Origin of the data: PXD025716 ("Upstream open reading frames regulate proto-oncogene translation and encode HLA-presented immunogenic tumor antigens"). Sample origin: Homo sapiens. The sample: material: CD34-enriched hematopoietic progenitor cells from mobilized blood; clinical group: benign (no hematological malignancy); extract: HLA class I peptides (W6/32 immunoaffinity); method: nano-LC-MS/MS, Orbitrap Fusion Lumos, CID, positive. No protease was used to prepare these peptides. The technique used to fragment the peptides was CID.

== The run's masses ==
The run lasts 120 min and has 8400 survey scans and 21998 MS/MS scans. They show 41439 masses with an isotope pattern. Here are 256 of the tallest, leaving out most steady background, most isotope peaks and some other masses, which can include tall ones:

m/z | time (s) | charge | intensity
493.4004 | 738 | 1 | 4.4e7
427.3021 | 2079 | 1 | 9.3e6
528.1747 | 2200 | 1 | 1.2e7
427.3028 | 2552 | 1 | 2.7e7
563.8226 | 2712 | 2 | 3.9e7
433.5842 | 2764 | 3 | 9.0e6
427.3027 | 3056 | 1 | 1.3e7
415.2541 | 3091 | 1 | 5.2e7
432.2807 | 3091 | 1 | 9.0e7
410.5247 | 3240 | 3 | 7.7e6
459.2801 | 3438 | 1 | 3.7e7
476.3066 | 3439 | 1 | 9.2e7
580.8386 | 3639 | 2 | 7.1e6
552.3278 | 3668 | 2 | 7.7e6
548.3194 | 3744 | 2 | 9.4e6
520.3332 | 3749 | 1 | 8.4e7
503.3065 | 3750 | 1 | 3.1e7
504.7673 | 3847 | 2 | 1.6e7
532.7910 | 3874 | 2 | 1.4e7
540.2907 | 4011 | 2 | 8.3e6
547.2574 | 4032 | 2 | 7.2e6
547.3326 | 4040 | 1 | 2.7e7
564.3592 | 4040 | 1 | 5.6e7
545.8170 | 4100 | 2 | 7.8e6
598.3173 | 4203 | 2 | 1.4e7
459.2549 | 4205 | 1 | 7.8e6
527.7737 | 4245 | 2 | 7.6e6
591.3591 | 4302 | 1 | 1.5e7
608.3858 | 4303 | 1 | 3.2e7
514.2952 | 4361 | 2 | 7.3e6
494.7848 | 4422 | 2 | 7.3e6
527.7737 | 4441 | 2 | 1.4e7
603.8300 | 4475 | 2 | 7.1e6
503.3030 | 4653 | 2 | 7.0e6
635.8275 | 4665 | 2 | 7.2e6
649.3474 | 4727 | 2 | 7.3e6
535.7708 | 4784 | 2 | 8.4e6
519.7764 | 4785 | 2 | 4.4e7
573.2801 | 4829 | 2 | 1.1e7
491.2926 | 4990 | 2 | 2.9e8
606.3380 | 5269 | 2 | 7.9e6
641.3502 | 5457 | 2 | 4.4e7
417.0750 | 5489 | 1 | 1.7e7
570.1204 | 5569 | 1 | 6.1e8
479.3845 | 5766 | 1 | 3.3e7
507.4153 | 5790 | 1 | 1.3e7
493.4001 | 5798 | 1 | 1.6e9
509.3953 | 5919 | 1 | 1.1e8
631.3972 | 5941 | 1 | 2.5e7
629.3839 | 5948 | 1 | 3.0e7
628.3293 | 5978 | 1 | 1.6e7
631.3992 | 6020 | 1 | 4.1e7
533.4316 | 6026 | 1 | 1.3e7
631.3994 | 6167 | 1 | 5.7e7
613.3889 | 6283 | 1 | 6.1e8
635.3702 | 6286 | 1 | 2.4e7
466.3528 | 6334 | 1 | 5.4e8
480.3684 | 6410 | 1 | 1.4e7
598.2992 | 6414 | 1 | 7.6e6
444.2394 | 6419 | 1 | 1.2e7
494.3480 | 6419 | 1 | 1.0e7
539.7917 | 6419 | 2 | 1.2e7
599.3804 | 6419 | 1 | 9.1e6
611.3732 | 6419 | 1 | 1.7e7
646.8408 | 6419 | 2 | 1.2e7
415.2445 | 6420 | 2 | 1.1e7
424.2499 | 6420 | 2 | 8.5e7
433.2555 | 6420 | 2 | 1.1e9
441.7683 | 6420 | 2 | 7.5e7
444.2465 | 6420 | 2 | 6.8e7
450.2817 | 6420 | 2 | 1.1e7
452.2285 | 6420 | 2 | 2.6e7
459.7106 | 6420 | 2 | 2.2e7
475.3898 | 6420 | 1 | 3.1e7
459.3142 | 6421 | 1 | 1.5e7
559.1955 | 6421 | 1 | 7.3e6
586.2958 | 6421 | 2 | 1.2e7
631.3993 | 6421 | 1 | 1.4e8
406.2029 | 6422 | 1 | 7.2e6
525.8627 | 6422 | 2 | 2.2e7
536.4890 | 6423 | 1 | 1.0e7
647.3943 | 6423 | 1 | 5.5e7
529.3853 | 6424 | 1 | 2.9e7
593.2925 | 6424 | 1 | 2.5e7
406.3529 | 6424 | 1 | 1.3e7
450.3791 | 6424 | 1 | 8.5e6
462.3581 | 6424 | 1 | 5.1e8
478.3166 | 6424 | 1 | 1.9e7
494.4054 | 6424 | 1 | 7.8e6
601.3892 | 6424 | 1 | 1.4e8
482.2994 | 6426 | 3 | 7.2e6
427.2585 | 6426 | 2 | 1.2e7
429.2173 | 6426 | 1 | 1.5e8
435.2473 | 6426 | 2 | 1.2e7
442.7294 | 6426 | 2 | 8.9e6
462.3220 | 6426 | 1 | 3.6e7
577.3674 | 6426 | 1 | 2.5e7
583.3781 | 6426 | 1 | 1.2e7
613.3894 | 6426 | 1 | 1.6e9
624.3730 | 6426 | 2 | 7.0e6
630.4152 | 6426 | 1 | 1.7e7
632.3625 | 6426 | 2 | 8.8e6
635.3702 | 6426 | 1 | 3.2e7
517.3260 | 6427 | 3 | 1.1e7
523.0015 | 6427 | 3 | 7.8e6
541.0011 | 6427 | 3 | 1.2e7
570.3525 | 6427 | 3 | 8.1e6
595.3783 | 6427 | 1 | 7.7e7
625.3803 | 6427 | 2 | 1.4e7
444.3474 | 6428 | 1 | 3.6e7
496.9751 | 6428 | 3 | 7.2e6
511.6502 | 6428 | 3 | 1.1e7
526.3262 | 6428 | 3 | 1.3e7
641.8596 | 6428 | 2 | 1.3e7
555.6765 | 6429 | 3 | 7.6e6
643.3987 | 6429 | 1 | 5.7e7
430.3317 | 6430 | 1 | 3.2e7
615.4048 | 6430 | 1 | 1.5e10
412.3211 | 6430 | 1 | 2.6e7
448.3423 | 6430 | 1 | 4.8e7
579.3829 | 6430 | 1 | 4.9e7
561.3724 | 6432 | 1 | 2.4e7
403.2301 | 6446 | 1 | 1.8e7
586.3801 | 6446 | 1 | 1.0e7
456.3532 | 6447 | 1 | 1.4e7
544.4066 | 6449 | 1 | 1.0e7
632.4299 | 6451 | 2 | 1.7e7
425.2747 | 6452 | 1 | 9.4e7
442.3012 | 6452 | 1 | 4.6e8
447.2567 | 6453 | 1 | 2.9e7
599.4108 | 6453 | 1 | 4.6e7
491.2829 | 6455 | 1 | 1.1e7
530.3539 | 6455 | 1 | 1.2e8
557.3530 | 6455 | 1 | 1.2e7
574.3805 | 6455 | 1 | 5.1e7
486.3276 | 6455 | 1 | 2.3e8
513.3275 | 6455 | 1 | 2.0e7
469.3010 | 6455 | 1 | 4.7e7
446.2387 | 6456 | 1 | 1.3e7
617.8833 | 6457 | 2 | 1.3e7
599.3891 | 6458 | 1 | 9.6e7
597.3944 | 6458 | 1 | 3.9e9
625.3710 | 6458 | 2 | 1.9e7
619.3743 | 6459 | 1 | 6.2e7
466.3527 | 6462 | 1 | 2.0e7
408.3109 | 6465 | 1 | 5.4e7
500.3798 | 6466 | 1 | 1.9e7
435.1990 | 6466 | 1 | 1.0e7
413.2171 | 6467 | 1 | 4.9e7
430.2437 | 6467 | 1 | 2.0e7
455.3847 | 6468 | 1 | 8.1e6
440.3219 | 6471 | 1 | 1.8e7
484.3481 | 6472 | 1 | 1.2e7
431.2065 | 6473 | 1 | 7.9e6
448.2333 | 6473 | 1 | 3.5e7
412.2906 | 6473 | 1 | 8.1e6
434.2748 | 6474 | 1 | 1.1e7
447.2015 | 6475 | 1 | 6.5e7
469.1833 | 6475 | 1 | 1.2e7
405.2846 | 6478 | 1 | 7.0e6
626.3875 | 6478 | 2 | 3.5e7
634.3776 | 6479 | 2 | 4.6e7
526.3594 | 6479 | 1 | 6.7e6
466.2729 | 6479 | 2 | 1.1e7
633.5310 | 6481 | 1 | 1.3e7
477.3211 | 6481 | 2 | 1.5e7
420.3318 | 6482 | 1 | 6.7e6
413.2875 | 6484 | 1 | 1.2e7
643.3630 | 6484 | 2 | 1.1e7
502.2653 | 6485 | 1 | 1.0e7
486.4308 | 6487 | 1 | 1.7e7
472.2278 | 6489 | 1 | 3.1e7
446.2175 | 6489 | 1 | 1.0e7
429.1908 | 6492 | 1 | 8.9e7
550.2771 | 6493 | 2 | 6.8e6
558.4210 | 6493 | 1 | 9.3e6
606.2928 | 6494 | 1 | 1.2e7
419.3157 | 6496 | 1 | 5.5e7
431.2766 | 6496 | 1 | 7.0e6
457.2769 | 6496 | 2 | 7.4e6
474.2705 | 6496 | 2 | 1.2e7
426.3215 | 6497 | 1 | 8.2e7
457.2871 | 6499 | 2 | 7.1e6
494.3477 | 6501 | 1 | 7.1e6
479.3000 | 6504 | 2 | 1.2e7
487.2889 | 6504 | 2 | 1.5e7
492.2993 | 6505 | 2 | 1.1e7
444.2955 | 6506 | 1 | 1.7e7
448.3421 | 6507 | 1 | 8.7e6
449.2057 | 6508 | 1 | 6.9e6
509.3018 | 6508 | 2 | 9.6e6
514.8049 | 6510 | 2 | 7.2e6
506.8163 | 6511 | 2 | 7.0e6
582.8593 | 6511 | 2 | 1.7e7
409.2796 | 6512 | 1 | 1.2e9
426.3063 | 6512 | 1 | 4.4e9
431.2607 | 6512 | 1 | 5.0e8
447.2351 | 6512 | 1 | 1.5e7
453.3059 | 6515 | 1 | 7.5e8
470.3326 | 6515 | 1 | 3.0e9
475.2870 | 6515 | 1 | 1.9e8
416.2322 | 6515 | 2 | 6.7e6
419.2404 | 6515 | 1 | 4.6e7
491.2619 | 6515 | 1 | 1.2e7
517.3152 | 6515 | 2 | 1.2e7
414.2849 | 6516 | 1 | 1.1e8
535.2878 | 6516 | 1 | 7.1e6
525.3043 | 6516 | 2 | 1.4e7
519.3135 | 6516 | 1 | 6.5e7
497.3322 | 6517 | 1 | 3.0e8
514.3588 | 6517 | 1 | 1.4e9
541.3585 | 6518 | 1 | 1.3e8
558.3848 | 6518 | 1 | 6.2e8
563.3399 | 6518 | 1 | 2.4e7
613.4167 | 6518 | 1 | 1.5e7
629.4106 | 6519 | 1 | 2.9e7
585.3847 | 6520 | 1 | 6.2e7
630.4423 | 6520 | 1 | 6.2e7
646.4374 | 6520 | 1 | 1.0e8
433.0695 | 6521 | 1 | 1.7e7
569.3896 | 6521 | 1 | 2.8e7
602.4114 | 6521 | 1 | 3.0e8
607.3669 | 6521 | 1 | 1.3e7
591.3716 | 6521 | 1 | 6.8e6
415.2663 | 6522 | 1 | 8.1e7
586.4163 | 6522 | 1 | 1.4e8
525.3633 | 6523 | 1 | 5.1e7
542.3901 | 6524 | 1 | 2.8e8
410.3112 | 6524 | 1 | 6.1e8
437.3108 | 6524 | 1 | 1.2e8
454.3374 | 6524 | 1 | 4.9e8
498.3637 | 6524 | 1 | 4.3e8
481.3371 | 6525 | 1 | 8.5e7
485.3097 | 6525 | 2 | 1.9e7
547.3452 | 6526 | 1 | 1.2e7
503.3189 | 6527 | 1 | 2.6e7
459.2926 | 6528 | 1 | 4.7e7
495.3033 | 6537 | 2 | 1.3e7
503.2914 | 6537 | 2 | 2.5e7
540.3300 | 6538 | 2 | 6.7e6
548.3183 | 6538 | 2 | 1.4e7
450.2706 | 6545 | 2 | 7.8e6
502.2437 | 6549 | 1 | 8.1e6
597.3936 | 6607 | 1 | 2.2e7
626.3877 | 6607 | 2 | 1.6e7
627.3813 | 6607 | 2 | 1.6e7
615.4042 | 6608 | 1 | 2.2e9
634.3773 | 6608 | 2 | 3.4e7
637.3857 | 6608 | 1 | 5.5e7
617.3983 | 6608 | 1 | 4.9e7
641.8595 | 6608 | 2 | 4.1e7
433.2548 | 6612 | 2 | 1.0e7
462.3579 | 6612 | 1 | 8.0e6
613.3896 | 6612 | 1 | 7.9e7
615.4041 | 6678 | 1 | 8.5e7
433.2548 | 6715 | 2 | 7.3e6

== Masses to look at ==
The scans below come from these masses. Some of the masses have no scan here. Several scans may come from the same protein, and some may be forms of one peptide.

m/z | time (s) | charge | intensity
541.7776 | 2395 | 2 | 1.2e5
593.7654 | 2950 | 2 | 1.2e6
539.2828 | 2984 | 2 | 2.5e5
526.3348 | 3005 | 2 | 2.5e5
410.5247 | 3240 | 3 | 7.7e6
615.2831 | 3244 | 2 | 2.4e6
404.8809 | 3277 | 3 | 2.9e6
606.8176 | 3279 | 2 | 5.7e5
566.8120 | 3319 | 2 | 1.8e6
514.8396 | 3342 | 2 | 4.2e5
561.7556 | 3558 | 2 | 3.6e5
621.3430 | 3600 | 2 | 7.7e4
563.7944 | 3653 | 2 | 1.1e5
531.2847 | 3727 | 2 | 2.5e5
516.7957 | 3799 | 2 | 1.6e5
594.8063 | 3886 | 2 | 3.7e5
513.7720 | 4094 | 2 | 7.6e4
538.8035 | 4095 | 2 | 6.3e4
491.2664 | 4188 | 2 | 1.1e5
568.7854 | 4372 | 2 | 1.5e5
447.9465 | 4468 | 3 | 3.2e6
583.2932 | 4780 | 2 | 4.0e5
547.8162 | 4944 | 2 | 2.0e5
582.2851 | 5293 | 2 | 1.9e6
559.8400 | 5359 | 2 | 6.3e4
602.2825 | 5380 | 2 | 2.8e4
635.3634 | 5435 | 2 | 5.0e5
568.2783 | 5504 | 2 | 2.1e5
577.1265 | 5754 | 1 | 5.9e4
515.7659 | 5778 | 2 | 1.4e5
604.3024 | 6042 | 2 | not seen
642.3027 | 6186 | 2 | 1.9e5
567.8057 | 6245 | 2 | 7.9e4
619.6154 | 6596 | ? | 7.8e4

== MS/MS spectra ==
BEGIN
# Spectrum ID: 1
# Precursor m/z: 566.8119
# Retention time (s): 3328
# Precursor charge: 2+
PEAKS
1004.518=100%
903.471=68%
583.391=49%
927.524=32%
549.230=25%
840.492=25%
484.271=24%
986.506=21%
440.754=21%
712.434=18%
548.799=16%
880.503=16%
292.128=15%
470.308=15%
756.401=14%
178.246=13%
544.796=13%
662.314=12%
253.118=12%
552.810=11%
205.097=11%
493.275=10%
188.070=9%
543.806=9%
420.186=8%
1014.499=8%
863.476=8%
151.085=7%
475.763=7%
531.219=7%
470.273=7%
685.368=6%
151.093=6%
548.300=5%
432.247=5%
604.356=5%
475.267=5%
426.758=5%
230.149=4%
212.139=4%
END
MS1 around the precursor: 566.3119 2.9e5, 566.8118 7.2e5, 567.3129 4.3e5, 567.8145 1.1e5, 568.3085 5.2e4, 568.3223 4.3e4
Annotation: 253.12 (y2); 685.37 (y5); 756.40 (y6); 903.47 (y7); 1004.52 (y8); 230.15 (b2); 604.36 (b5); 880.50 (b7); 440.75 (b7(2+)); 484.27 (b8(2+)); 986.51 (y8-H2O); 212.14 (b2-H2O); 863.48 (b7-NH3); 475.27 (b8-H2O(2+))
Leading candidate: KTFARYLSF (confidence 99%)

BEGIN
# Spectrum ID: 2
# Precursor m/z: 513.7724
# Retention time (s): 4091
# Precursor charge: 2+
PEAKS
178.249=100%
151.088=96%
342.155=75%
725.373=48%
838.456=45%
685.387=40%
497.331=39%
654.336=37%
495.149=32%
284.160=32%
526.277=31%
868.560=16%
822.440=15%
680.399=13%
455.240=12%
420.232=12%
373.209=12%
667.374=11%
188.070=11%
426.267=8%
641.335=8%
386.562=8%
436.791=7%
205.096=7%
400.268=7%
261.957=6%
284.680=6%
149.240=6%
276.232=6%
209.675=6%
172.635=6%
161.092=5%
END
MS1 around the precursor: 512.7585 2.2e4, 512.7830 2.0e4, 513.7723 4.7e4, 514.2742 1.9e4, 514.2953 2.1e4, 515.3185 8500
Annotation: 205.10 (y1); 342.16 (y2); 455.24 (y3); 526.28 (y4); 654.34 (y5); 725.37 (y6); 838.46 (y7); 373.21 (b4); 685.39 (b7); 822.44 (b8); 284.16 (b3-H2O); 667.37 (b7-H2O); 161.09 (a2)
Leading candidate: STLAQALHW (confidence 99%)

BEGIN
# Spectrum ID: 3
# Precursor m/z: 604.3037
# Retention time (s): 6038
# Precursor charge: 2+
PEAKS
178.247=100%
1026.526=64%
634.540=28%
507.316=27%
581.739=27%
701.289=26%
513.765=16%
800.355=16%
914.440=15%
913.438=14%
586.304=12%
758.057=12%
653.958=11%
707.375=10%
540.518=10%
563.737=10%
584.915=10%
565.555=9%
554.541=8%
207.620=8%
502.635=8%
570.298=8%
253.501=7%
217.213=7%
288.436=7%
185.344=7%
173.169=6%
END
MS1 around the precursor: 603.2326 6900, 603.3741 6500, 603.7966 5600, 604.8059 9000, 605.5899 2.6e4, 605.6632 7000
Annotation: 507.32 (y4); 701.29 (b7); 800.36 (b8); 913.44 (b9); 1026.53 (b10); 914.44 (b9 M+1)
Leading candidate: EADGAAWVLLY (confidence 90%)

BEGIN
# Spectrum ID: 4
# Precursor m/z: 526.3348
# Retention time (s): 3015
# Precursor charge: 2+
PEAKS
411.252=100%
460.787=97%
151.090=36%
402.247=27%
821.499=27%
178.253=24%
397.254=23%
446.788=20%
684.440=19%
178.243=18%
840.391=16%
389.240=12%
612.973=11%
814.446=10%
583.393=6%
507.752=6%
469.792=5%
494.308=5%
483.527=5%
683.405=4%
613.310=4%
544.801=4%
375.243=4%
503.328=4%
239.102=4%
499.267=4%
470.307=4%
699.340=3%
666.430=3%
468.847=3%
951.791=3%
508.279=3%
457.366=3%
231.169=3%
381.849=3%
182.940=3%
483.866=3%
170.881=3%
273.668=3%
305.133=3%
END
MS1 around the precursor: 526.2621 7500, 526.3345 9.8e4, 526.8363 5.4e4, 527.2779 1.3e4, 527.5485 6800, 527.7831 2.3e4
Annotation: 231.17 (y2); 470.31 (b4); 583.39 (b5); 684.44 (b6); 821.50 (b7); 411.25 (b7(2+)); 460.79 (b8(2+)); 666.43 (b6-H2O); 402.25 (b7-H2O(2+))
Leading candidate: RSIILTHVI (confidence 99%)

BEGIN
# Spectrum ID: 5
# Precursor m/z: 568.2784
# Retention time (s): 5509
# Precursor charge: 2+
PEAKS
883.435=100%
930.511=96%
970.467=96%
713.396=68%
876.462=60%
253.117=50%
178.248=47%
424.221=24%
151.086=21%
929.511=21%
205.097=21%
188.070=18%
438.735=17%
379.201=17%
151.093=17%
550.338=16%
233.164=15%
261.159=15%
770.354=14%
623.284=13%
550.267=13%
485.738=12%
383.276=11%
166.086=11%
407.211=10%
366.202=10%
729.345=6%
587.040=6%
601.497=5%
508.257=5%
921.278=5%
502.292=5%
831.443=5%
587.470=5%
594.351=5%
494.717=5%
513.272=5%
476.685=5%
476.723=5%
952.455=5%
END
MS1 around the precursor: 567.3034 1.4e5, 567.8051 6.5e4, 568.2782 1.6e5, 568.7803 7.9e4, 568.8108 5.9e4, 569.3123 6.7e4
Annotation: 166.09 (y1); 253.12 (y2); 366.20 (y3); 513.27 (y4); 729.35 (y6); 407.21 (b3); 508.26 (b4); 623.28 (b5); 770.35 (b6); 883.44 (b7); 970.47 (b8); 485.74 (b8(2+)); 952.46 (b8-H2O)
Leading candidate: KMFTDFLSF (confidence 99%)

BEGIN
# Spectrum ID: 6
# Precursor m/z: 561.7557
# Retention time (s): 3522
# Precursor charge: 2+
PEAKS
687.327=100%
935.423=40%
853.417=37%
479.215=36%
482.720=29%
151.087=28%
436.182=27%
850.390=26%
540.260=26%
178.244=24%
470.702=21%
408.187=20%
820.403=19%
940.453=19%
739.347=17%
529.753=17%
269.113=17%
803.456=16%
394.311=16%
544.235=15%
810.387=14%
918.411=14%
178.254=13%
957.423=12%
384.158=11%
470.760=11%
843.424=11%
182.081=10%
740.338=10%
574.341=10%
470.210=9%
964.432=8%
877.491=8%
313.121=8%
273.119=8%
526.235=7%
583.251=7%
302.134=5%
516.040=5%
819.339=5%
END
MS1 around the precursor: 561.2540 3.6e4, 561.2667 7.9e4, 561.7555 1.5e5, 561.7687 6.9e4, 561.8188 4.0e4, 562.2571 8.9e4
Annotation: 313.12 (y2); 384.16 (y3); 540.26 (y4); 687.33 (y5); 850.39 (y6); 964.43 (y7); 482.72 (y7(2+)); 526.24 (y8(2+)); 273.12 (b3); 436.18 (b4); 583.25 (b5); 739.35 (b6); 810.39 (b7); 957.42 (b8); 479.22 (b8(2+)); 470.21 (b8-H2O(2+)); 470.70 (b8-NH3(2+)); 408.19 (a4); 529.75 (parent-CH4SO(2+))
Leading candidate: ASNYFRAM[Oxidation]F (confidence 99%)
Likely interfering peptide: SVDPHGFISY/2 at m/z 561.27, with 182.08 (y1); 269.11 (y2); 302.13 (b3); 740.34 (b7); 853.42 (b8); 935.42 (y8); 940.45 (b9)

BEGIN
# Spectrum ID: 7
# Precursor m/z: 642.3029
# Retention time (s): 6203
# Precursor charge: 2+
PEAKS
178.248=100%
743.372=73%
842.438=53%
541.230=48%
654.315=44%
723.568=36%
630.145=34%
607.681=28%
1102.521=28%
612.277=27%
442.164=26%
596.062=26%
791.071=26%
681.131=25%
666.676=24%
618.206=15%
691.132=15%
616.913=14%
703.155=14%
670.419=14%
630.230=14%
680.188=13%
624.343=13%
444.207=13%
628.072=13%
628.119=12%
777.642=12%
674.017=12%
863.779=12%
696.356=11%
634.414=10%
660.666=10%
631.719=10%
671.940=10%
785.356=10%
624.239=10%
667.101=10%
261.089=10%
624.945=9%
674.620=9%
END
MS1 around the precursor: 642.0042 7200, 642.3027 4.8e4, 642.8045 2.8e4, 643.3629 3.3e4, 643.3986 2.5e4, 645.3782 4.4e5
Annotation: 442.16 (y3); 541.23 (y4); 654.32 (y5); 444.21 (b4); 743.37 (b6); 842.44 (b7); 1102.52 (b9); 612.28 (b5-H2O)
Leading candidate: NTDLWIVMEY (confidence 99%)

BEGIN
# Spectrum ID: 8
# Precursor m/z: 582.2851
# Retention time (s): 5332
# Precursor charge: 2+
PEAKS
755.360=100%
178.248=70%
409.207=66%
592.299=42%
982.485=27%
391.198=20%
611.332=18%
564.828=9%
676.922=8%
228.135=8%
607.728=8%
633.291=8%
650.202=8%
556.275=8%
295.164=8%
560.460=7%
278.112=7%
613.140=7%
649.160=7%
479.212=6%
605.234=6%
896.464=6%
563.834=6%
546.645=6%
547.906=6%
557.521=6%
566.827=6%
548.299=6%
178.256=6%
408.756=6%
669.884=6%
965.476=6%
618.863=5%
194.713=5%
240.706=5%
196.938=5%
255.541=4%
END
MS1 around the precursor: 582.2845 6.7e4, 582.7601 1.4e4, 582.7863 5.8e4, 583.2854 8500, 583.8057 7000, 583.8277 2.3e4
Annotation: 295.16 (y2); 409.21 (y3); 479.21 (b4); 592.30 (b5); 755.36 (b6); 982.49 (b8); 391.20 (y3-H2O); 228.14 (int(NL)); 278.11 (int(YN))
Leading candidate: TTEFLYNLY (confidence 99%)

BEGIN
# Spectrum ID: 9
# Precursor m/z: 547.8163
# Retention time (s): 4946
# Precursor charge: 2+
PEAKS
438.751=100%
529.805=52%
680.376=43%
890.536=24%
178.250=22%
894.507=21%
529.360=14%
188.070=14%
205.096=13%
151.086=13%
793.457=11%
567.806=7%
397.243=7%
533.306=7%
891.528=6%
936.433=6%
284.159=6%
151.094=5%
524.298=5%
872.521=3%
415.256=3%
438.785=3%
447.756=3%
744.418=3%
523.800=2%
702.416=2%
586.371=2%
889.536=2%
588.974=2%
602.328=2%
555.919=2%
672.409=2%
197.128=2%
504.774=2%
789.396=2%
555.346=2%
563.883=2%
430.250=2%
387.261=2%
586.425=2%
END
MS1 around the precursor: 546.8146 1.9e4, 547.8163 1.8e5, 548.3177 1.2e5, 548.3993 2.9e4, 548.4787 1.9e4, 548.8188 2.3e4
Annotation: 205.10 (y1); 533.31 (y4); 680.38 (y5); 793.46 (y6); 894.51 (y7); 447.76 (y7(2+)); 415.26 (b4); 890.54 (b8); 438.75 (y7-H2O(2+)); 284.16 (b3-H2O); 397.24 (b4-H2O); 672.41 (b6-H2O); 872.52 (b8-H2O); 387.26 (a4)
Leading candidate: ISTIFKSLW (confidence 99%)

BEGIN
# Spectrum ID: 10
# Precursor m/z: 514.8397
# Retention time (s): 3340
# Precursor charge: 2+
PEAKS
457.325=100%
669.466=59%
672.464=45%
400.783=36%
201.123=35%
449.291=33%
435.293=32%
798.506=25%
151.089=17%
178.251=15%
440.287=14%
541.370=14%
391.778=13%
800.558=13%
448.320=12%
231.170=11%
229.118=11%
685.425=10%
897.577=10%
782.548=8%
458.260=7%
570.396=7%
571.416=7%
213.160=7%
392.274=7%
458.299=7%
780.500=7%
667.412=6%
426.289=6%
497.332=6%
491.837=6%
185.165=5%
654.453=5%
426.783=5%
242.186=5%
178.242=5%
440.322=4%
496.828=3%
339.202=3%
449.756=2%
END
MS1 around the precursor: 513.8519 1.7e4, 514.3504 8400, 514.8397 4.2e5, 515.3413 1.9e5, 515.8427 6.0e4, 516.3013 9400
Annotation: 231.17 (y2); 571.42 (y5); 672.46 (y6); 800.56 (y7); 400.78 (y7(2+)); 457.33 (y8(2+)); 229.12 (b2); 458.26 (b4); 685.43 (b6); 798.51 (b7); 897.58 (b8); 449.29 (b8(2+)); 213.16 (y2-H2O); 654.45 (y6-H2O); 782.55 (y7-H2O); 391.78 (y7-H2O(2+)); 392.27 (y7-NH3(2+)); 448.32 (y8-H2O(2+)); 339.20 (b3-H2O); 667.41 (b6-H2O); 780.50 (b7-H2O); 440.29 (b8-H2O(2+)); 201.12 (a2); 242.19 (int(LK)); 440.32 (int(KVLV))
Leading candidate: DLKTKVLVL (confidence 99%)

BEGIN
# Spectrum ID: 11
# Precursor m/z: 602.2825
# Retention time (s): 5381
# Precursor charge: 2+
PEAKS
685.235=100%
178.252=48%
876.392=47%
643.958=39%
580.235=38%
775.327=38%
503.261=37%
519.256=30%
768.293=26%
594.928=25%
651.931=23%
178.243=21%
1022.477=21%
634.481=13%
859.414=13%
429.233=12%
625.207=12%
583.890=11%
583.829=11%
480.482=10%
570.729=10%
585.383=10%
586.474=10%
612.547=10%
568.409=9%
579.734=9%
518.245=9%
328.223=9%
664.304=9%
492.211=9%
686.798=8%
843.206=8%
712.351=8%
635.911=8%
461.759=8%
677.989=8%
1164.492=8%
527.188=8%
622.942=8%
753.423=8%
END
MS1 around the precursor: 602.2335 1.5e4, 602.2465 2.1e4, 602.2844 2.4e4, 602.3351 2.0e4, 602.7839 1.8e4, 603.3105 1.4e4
Annotation: 492.21 (y3); 775.33 (y6); 429.23 (b4); 712.35 (b7); 859.41 (b8); 1022.48 (b9)
Leading candidate: TLDVPDAFYY (confidence 90%)

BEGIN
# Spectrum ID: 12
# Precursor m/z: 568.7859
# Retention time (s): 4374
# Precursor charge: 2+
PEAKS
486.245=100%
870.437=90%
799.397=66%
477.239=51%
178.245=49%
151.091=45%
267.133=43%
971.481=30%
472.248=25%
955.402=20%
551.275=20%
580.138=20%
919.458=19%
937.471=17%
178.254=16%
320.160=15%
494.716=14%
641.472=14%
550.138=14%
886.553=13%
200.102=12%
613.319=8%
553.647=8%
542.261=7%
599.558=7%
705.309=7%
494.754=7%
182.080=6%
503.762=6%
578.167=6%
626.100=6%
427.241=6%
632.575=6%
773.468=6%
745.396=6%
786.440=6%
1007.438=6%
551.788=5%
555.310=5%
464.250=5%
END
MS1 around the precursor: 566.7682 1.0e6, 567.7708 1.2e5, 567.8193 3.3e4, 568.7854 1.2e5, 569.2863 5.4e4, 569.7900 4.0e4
Annotation: 267.13 (y2); 937.47 (y7); 200.10 (b2); 427.24 (b4); 613.32 (b5); 799.40 (b6); 870.44 (b7); 971.48 (b8); 486.25 (b8(2+)); 320.16 (y3-H2O); 919.46 (y7-H2O); 477.24 (b8-H2O(2+))
Leading candidate: AQARWWATF (confidence 99%)

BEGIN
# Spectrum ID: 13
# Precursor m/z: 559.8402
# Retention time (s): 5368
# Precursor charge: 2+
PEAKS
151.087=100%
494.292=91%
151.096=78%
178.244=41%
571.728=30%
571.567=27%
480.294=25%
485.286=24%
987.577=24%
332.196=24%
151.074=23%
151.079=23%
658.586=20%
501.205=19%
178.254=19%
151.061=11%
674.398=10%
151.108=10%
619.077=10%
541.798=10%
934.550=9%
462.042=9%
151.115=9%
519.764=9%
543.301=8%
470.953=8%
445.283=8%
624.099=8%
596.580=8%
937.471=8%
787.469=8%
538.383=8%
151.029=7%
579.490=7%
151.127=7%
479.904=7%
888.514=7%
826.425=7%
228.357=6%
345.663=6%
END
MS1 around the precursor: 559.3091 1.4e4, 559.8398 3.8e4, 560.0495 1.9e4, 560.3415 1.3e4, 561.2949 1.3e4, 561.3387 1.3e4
Annotation: 674.40 (y5); 934.55 (y7); 332.20 (b3); 445.28 (b4); 888.51 (b7); 987.58 (b8); 494.29 (b8(2+)); 485.29 (b8-H2O(2+)); 543.30 (int(WRTV))
Leading candidate: AIFLWRTVL (confidence 99%)

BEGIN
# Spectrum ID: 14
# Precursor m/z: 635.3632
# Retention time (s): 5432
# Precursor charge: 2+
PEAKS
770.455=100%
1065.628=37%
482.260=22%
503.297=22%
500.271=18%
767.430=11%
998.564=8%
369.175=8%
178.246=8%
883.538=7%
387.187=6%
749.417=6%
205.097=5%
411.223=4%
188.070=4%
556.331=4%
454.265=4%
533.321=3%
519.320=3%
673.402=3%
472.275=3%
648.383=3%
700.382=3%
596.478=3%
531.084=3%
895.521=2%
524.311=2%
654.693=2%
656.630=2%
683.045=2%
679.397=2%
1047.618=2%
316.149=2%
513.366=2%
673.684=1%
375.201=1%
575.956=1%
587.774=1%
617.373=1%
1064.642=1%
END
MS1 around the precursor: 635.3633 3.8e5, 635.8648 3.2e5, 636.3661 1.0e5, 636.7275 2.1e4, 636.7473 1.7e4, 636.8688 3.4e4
Annotation: 205.10 (y1); 375.20 (y3); 503.30 (y4); 673.40 (y6); 770.46 (y7); 883.54 (y8); 998.56 (y9); 556.33 (y10(2+)); 387.19 (b4); 500.27 (b5); 767.43 (b8); 895.52 (b9); 1065.63 (b11); 533.32 (b11(2+)); 369.18 (b4-H2O); 482.26 (b5-H2O); 749.42 (b8-H2O); 1047.62 (b11-H2O); 524.31 (b11-H2O(2+)); 472.28 (a5); 316.15 (int(SID))
Leading candidate: ASIDLPGIKGLW (confidence 99%)

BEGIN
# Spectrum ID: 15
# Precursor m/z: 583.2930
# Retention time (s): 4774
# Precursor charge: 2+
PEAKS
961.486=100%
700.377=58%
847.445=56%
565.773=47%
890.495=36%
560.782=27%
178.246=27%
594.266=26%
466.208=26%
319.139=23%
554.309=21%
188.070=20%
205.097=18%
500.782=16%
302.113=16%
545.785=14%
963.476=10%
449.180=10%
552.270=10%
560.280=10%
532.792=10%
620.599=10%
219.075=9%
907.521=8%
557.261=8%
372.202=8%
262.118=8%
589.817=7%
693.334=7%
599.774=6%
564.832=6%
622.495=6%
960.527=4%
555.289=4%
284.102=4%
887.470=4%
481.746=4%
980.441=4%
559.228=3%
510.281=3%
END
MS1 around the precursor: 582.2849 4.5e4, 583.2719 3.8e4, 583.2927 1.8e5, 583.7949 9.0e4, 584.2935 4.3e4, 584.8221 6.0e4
Annotation: 205.10 (y1); 319.14 (y2); 466.21 (y3); 594.27 (y4); 693.33 (y5); 372.20 (b3); 700.38 (b6); 847.45 (b7); 961.49 (b8); 302.11 (y2-NH3); 449.18 (y3-NH3); 554.31 (b5-H2O); 555.29 (b5-NH3); 262.12 (int(FN))
Leading candidate: KGWTVQFNW (confidence 99%)

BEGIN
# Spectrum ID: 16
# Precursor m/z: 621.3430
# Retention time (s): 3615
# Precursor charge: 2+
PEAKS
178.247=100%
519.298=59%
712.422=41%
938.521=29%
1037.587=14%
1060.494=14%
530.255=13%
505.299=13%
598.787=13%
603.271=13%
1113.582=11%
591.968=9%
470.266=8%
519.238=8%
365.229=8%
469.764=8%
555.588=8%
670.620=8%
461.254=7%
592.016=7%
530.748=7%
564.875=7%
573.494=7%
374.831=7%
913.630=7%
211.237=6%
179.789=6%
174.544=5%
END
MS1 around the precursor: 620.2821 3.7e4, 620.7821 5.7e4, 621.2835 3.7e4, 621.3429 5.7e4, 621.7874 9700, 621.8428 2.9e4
Annotation: 530.26 (y4); 1113.58 (y9); 712.42 (b6); 938.52 (b8); 469.76 (b8(2+)); 1037.59 (b9); 519.30 (b9(2+)); 461.25 (b8-NH3(2+)); 470.27 (b8(2+) M+1)
Leading candidate: KLARGWPEVW (confidence 90%)

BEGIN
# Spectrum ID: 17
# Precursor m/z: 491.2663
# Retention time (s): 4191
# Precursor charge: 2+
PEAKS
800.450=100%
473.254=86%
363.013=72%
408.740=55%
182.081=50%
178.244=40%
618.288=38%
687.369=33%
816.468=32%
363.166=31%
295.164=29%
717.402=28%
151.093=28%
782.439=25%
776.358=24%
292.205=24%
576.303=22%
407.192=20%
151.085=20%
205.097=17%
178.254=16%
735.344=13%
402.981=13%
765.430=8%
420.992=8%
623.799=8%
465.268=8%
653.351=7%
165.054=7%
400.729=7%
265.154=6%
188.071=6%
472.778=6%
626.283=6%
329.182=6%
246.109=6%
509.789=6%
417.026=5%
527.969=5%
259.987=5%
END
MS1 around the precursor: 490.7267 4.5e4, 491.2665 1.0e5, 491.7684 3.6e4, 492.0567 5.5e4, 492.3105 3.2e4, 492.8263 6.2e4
Annotation: 182.08 (y1); 295.16 (y2); 465.27 (y4); 653.35 (y6); 329.18 (b3); 687.37 (b7); 800.45 (b8); 782.44 (b8-H2O); 246.11 (int(STG))
Leading candidate: NTISTGLLY (confidence 99%)

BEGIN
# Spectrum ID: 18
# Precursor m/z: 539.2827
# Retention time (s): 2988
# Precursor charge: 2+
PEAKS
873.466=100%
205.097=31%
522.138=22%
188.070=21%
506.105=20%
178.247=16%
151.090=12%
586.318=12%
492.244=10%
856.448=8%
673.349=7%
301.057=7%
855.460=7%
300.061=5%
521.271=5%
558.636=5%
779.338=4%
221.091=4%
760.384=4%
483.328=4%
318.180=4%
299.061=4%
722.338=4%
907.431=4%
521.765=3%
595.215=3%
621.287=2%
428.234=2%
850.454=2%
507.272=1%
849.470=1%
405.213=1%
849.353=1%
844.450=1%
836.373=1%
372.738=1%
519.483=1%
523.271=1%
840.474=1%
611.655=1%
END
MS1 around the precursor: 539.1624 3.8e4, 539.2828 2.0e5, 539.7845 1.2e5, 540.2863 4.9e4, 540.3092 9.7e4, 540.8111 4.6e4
Annotation: 205.10 (y1); 318.18 (y2); 405.21 (y3); 492.24 (y4); 621.29 (y5); 722.34 (y6); 836.37 (y7); 586.32 (b5); 673.35 (b6); 760.38 (b7); 873.47 (b8); 855.46 (b8-H2O); 428.23 (b8-H2O(2+))
Leading candidate: KINTESSLW (confidence 99%)
Likely interfering peptide: AVKALNEM[Oxidation]W/2 at m/z 539.27, with 483.33 (b5); 595.22 (y4); 779.34 (y6); 907.43 (y7)

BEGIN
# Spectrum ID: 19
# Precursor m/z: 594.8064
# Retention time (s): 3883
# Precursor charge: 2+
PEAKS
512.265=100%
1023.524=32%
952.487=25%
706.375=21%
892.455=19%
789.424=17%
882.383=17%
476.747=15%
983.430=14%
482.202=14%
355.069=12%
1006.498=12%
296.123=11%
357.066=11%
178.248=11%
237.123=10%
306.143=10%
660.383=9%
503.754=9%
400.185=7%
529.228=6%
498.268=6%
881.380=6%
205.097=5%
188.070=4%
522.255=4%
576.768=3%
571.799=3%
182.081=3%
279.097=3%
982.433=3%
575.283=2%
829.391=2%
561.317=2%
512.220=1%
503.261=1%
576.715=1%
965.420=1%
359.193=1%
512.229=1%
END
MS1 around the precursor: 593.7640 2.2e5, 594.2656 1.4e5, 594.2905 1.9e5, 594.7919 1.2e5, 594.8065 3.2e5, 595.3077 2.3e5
Annotation: 237.12 (y2); 400.19 (y3); 529.23 (y4); 561.32 (b4); 660.38 (b5); 789.42 (b6); 952.49 (b7); 476.75 (b7(2+)); 1023.52 (b8); 512.27 (b8(2+)); 1006.50 (b8-NH3); 503.26 (b8-H2O(2+)); 503.75 (b8-NH3(2+))
Leading candidate: RLYQVEYAF (confidence 99%)

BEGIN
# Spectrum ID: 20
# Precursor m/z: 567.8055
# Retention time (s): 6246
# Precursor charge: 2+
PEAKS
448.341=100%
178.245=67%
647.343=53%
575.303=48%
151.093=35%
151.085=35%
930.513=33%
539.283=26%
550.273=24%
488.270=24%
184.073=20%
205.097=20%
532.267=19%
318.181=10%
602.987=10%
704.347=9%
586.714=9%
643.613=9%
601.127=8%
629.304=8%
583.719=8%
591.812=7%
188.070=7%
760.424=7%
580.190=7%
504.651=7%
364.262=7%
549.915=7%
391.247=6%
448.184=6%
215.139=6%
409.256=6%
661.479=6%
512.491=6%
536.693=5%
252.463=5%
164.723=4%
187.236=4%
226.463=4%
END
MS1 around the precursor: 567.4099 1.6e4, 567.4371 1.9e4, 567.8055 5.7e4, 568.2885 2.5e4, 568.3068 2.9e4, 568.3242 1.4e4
Annotation: 205.10 (y1); 318.18 (y2); 647.34 (y5); 760.42 (y6); 488.27 (b5); 575.30 (b6); 704.35 (b7); 930.51 (b9)
Leading candidate: SSTVLSELLW (confidence 99%)

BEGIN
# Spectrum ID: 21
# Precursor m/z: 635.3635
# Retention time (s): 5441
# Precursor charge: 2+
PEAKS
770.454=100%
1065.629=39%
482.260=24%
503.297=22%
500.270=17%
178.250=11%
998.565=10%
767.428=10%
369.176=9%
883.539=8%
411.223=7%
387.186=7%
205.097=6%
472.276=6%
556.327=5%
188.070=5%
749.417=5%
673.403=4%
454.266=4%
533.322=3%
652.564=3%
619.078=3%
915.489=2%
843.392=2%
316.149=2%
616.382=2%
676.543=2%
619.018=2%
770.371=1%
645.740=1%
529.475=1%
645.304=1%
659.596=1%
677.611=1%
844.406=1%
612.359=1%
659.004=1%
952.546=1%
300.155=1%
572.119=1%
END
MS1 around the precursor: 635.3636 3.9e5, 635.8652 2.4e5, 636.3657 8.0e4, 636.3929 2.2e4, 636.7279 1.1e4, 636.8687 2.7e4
Same precursor as scan 14 and at about the same time. Shared peaks include scan 14's b11(2+), y1, y4, y6, y7, y8, y9 and y10(2+).
Annotation: 205.10 (y1); 503.30 (y4); 616.38 (y5); 673.40 (y6); 770.45 (y7); 883.54 (y8); 998.57 (y9); 556.33 (y10(2+)); 387.19 (b4); 500.27 (b5); 767.43 (b8); 952.55 (b10); 1065.63 (b11); 533.32 (b11(2+)); 369.18 (b4-H2O); 482.26 (b5-H2O); 749.42 (b8-H2O); 472.28 (a5); 316.15 (int(SID))
Leading candidate: ASIDLPGIKGLW (confidence 99%)

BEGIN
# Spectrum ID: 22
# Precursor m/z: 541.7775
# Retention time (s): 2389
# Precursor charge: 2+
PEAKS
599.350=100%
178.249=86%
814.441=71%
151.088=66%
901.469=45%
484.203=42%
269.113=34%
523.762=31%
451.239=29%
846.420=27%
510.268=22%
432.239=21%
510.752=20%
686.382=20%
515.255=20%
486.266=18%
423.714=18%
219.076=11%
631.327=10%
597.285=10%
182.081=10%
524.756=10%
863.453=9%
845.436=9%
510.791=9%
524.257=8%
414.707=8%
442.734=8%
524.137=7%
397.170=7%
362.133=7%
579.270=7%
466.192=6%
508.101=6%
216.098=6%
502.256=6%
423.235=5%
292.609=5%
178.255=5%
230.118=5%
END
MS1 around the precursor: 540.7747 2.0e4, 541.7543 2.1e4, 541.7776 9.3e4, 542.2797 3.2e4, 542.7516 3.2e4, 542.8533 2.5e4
Annotation: 182.08 (y1); 269.11 (y2); 397.17 (y3); 484.20 (y4); 597.29 (y5); 486.27 (b4); 599.35 (b5); 686.38 (b6); 814.44 (b7); 901.47 (b8); 451.24 (b8(2+)); 466.19 (y4-H2O); 216.10 (int(SQ))
Leading candidate: RSLEISQSY (confidence 99%)

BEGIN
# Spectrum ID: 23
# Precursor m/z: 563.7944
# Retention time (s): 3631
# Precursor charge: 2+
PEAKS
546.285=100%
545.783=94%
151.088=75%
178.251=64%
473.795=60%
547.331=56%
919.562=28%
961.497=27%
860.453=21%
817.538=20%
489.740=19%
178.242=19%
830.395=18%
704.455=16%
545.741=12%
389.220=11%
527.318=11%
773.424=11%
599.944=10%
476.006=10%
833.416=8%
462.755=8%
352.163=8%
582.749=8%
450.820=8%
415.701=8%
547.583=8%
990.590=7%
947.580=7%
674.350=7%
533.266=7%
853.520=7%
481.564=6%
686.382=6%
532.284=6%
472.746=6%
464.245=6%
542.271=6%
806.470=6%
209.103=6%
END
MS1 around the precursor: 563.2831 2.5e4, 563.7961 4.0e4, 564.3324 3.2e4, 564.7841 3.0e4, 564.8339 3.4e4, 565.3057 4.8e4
Annotation: 527.32 (b5); 674.35 (b6); 773.42 (b7); 860.45 (b8); 961.50 (b9); 472.75 (b9-NH3(2+))
Leading candidate: KALDVM[Oxidation]VSTF (confidence 90%)
Likely interfering peptide: HAIRLLLEY/2 at m/z 564.33, with 209.10 (b2); 704.46 (b6); 806.47 (y6); 817.54 (b7); 919.56 (y7); 990.59 (y8)

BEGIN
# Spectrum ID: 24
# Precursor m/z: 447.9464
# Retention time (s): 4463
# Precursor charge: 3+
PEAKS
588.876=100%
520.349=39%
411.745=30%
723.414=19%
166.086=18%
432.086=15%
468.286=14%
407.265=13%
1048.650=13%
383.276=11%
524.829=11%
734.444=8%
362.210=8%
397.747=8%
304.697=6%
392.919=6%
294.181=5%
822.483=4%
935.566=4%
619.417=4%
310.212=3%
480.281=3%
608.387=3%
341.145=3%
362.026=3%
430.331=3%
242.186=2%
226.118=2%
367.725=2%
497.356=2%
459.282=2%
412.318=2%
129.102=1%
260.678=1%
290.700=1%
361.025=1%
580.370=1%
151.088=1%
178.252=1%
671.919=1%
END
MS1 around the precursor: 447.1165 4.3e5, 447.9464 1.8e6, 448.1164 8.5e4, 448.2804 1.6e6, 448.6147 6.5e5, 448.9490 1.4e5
Annotation: 166.09 (y1); 294.18 (y2); 407.27 (y3); 520.35 (y4); 260.68 (y4(2+)); 619.42 (y5); 310.21 (y5(2+)); 734.44 (y6); 367.73 (y6(2+)); 480.28 (y8(2+)); 383.28 (b3); 608.39 (b5); 304.70 (b5(2+)); 723.41 (b6); 362.21 (b6(2+)); 822.48 (b7); 411.75 (b7(2+)); 935.57 (b8); 468.29 (b8(2+)); 1048.65 (b9); 524.83 (b9(2+)); 588.88 (b10(2+)); 459.28 (b8-H2O(2+)); 226.12 (int(PQ)); 242.19 (int(LK)); 341.15 (int(PQD))
Leading candidate: RILPQDVILKF (confidence 99%)

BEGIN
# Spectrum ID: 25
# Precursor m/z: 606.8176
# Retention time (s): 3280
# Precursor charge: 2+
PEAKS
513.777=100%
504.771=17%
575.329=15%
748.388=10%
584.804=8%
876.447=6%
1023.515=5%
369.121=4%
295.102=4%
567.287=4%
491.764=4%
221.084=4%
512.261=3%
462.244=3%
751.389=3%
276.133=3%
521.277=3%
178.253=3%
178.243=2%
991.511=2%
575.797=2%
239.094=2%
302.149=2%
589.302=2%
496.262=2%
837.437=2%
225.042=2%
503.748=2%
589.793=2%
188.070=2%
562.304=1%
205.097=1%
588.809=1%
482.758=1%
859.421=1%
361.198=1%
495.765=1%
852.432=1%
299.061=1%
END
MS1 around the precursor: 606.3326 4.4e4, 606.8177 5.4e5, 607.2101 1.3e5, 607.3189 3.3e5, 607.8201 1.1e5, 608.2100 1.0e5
Annotation: 205.10 (y1); 361.20 (y2); 462.24 (y3); 751.39 (b6); 852.43 (b7); 504.77 (b8(2+)); 748.39 (y5-NH3); 876.45 (y6-NH3); 1023.52 (y7-NH3); 512.26 (y7-NH3(2+)); 302.15 (b3-H2O); 991.51 (b8-NH3); 495.77 (b8-H2O(2+)); 496.26 (b8-NH3(2+))
Leading candidate: ATFQFRTRW (confidence 90%)

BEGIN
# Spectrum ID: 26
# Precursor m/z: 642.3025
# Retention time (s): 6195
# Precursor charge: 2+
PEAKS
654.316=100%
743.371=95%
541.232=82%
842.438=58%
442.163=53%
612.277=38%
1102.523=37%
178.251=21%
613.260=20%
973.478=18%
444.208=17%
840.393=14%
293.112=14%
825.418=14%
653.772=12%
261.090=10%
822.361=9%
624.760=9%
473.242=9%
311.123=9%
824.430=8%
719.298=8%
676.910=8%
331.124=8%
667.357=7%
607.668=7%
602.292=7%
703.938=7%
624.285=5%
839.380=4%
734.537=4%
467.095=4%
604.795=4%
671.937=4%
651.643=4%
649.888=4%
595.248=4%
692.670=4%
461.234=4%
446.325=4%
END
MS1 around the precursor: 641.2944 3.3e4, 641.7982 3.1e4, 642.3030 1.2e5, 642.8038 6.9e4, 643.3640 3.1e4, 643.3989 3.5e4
The same precursor as scan 7 and at about the same time. Shared peaks include that scan's b4, b6, b7, b9, y3, y4 and y5.
Annotation: 311.12 (y2); 442.16 (y3); 541.23 (y4); 654.32 (y5); 840.39 (y6); 331.12 (b3); 444.21 (b4); 743.37 (b6); 842.44 (b7); 973.48 (b8); 1102.52 (b9); 293.11 (y2-H2O); 612.28 (b5-H2O); 613.26 (b5-NH3); 824.43 (b7-H2O); 825.42 (b7-NH3); 261.09 (int(ME)); 473.24 (int(IVME))
Leading candidate: NTDLWIVMEY (confidence 99%)

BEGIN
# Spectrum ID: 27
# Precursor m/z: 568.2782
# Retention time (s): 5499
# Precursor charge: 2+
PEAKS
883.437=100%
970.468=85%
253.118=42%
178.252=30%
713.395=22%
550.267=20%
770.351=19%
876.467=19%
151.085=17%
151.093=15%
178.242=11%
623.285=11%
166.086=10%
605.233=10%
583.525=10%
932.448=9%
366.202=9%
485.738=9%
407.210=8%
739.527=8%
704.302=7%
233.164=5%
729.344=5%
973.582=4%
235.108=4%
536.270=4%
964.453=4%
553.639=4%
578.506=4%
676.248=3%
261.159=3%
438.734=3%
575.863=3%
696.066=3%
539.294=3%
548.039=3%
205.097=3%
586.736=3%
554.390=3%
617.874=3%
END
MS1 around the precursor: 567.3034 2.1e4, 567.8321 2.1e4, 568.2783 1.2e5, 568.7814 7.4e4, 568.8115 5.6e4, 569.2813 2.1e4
Same precursor as scan 5 and at about the same time. Recurring here: scan 5's b6, b7, b8, b8(2+), y1, y2, y3 and y6.
Annotation: 166.09 (y1); 253.12 (y2); 366.20 (y3); 729.34 (y6); 407.21 (b3); 623.29 (b5); 770.35 (b6); 883.44 (b7); 970.47 (b8); 485.74 (b8(2+)); 235.11 (y2-H2O); 233.16 (int(FL-CO)); 261.16 (int(FL))
Leading candidate: KMFTDFLSF (confidence 99%)

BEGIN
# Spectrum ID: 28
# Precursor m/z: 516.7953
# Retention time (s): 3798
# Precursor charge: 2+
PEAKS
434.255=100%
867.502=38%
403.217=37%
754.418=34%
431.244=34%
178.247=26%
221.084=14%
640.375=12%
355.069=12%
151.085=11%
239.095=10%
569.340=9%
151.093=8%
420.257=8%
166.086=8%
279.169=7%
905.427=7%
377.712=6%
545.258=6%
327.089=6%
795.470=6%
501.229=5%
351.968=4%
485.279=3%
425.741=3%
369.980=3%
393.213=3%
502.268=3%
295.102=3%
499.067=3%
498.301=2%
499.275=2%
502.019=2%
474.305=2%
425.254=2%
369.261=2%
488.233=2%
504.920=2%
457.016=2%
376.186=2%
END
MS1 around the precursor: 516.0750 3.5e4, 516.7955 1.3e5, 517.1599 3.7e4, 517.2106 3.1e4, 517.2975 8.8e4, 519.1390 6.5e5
Annotation: 166.09 (y1); 279.17 (y2); 393.21 (y3); 369.26 (b3); 498.30 (b4); 569.34 (b5); 640.38 (b6); 754.42 (b7); 377.71 (b7(2+)); 867.50 (b8); 434.26 (b8(2+)); 376.19 (y3-NH3); 425.25 (b8-H2O(2+)); 425.74 (b8-NH3(2+))
Leading candidate: RVLEAANLF (confidence 99%)

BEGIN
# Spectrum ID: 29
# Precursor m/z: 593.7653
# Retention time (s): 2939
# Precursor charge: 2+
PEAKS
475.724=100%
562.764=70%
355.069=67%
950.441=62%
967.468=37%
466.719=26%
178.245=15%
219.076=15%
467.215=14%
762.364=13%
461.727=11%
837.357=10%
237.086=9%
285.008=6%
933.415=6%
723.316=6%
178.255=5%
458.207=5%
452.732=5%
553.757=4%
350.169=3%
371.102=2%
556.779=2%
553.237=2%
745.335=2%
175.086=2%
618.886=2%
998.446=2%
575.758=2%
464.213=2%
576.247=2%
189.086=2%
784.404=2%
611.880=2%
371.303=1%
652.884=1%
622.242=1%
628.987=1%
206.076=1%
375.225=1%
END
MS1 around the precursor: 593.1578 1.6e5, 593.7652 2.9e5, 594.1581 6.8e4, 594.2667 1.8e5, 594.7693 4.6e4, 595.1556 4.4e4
Annotation: nothing assigned
Leading candidate: no confident match

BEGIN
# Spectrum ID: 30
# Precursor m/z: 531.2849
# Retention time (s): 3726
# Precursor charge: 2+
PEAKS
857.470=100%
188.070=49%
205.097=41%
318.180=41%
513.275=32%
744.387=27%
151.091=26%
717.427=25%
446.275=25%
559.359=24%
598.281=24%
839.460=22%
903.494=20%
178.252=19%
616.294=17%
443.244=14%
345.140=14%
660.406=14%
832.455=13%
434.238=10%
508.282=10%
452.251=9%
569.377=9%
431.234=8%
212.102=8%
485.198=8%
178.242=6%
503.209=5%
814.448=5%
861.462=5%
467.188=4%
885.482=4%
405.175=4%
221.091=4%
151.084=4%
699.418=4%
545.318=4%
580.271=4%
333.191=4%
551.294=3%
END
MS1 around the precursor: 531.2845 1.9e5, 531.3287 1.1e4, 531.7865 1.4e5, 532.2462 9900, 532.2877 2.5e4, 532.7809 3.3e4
Annotation: 205.10 (y1); 318.18 (y2); 446.28 (y3); 559.36 (y4); 660.41 (y5); 717.43 (y6); 832.46 (y7); 903.49 (y8); 452.25 (y8(2+)); 345.14 (b4); 503.21 (b6); 616.29 (b7); 744.39 (b8); 857.47 (b9); 699.42 (y6-H2O); 814.45 (y7-H2O); 885.48 (y8-H2O); 443.24 (y8-H2O(2+)); 212.10 (b3-H2O); 485.20 (b6-H2O); 598.28 (b7-H2O); 839.46 (b9-H2O)
Leading candidate: ASADGTIKLW (confidence 99%)

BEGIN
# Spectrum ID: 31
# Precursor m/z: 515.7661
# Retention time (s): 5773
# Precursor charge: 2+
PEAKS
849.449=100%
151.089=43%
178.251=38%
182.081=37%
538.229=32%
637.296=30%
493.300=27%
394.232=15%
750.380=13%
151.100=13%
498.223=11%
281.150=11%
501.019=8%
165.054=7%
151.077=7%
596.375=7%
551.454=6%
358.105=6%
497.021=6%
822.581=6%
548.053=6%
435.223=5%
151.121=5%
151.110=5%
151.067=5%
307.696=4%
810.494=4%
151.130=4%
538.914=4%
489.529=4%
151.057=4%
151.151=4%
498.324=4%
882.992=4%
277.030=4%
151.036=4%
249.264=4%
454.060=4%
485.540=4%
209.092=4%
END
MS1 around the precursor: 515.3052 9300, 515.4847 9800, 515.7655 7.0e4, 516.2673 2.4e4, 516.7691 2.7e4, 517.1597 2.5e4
Annotation: 182.08 (y1); 281.15 (y2); 394.23 (y3); 493.30 (y4); 538.23 (b5); 637.30 (b6); 750.38 (b7); 849.45 (b8)
Leading candidate: FADGFVLVY (confidence 99%)

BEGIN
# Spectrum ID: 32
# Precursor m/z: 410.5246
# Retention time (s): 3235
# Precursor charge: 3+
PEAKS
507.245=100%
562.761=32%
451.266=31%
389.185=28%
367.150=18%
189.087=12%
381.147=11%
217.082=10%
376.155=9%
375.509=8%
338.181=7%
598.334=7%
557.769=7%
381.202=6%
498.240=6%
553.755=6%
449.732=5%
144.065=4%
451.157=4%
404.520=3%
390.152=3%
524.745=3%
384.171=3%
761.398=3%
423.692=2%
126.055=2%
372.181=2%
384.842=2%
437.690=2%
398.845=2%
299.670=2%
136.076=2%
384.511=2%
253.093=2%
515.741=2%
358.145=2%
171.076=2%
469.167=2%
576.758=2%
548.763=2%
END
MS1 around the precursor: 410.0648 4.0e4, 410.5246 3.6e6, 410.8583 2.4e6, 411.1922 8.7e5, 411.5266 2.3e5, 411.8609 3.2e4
Annotation: 338.18 (y2); 451.27 (y3); 598.33 (y4); 299.67 (y4(2+)); 761.40 (y5); 381.20 (y5(2+)); 449.73 (y6(2+)); 507.25 (y7(2+)); 557.77 (y8(2+)); 372.18 (y8(3+)); 217.08 (b2); 469.17 (b4); 390.15 (b6(2+)); 524.75 (b8(2+)); 498.24 (y7-H2O(2+)); 548.76 (y8-H2O(2+)); 451.16 (b4-H2O); 381.15 (b6-H2O(2+)); 437.69 (b7-H2O(2+)); 515.74 (b8-H2O(2+)); 189.09 (a2); 404.52 (parent-H2O(3+)); 253.09 (int(DH)); 136.08 (imm Y)
Leading candidate: DTDHYFLRY (confidence 99%)

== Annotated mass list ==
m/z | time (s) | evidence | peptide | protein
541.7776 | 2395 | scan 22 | RSLEISQSY | ATM
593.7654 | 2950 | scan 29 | unknown | -
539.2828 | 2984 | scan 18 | KINTESSLW | NUDCD3
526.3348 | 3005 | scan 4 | RSIILTHVI | ELMO1
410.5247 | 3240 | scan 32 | DTDHYFLRY | PIGT
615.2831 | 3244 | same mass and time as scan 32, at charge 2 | DTDHYFLRY | PIGT
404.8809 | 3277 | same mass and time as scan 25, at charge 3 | ATFQFRTRW | PIGT
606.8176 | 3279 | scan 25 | ATFQFRTRW | PIGT
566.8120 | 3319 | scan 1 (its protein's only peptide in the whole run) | KTFARYLSF | MCM2 (rests on one peptide)
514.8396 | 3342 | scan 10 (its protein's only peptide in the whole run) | DLKTKVLVL | EXOC3 (rests on one peptide)
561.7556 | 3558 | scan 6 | ASNYFRAM[Oxidation]F | KLHL6
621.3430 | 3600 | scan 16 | KLARGWPEVW | MIA3
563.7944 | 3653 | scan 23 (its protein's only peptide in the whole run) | KALDVM[Oxidation]VSTF | S100A4 (rests on one peptide)
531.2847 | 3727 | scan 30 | ASADGTIKLW | TBL3
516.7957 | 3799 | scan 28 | RVLEAANLF | KLHL6
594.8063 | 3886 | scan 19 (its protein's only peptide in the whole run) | RLYQVEYAF | PSMA6 (rests on one peptide)
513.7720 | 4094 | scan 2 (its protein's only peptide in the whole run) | STLAQALHW | LMF2 (rests on one peptide)
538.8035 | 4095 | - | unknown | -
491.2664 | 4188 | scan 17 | NTISTGLLY | SCAF11
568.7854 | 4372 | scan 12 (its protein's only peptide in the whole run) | AQARWWATF | SMPD2 (rests on one peptide)
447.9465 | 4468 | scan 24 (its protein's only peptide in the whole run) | RILPQDVILKF | DDX27 (rests on one peptide)
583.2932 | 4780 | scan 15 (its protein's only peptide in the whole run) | KGWTVQFNW | PIK3CG (rests on one peptide)
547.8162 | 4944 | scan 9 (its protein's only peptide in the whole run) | ISTIFKSLW | UBE4B (rests on one peptide)
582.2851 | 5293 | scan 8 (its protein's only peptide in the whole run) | TTEFLYNLY | PFKL (rests on one peptide)
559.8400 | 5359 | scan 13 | AIFLWRTVL | MIA3
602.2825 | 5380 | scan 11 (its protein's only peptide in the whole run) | TLDVPDAFYY | STXBP3 (rests on one peptide)
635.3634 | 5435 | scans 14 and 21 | ASIDLPGIKGLW | DDB1
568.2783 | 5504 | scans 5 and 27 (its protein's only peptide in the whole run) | KMFTDFLSF | ATP11C (rests on one peptide)
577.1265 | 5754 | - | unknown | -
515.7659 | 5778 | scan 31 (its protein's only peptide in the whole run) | FADGFVLVY | NKIRAS1 (rests on one peptide)
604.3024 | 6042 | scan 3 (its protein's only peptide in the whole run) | EADGAAWVLLY | PDCD7 (rests on one peptide)
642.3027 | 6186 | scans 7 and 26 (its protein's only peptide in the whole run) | NTDLWIVMEY | STK3 (or a close relative) (rests on one peptide)
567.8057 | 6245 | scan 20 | SSTVLSELLW | USP9X (or a close relative)
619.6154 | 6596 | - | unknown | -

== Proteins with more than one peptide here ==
- Scans 6 and 28: 2 peptides of Kelch-like protein 6 (KLHL6, Q8WZ60). These scans cover residues 93-101 and 144-152 of its 621 residues.
- Scans 13 and 16: 2 peptides of Transport and Golgi organization protein 1 homolog (MIA3, Q5JRA6). These scans cover residues 77-86 and 1194-1202 of its 1907 residues.
- Scans 25 and 32: 2 peptides of GPI-anchor transamidase component PIGT (PIGT, Q969N2). These scans cover residues 46-54 and 165-173 of its 578 residues.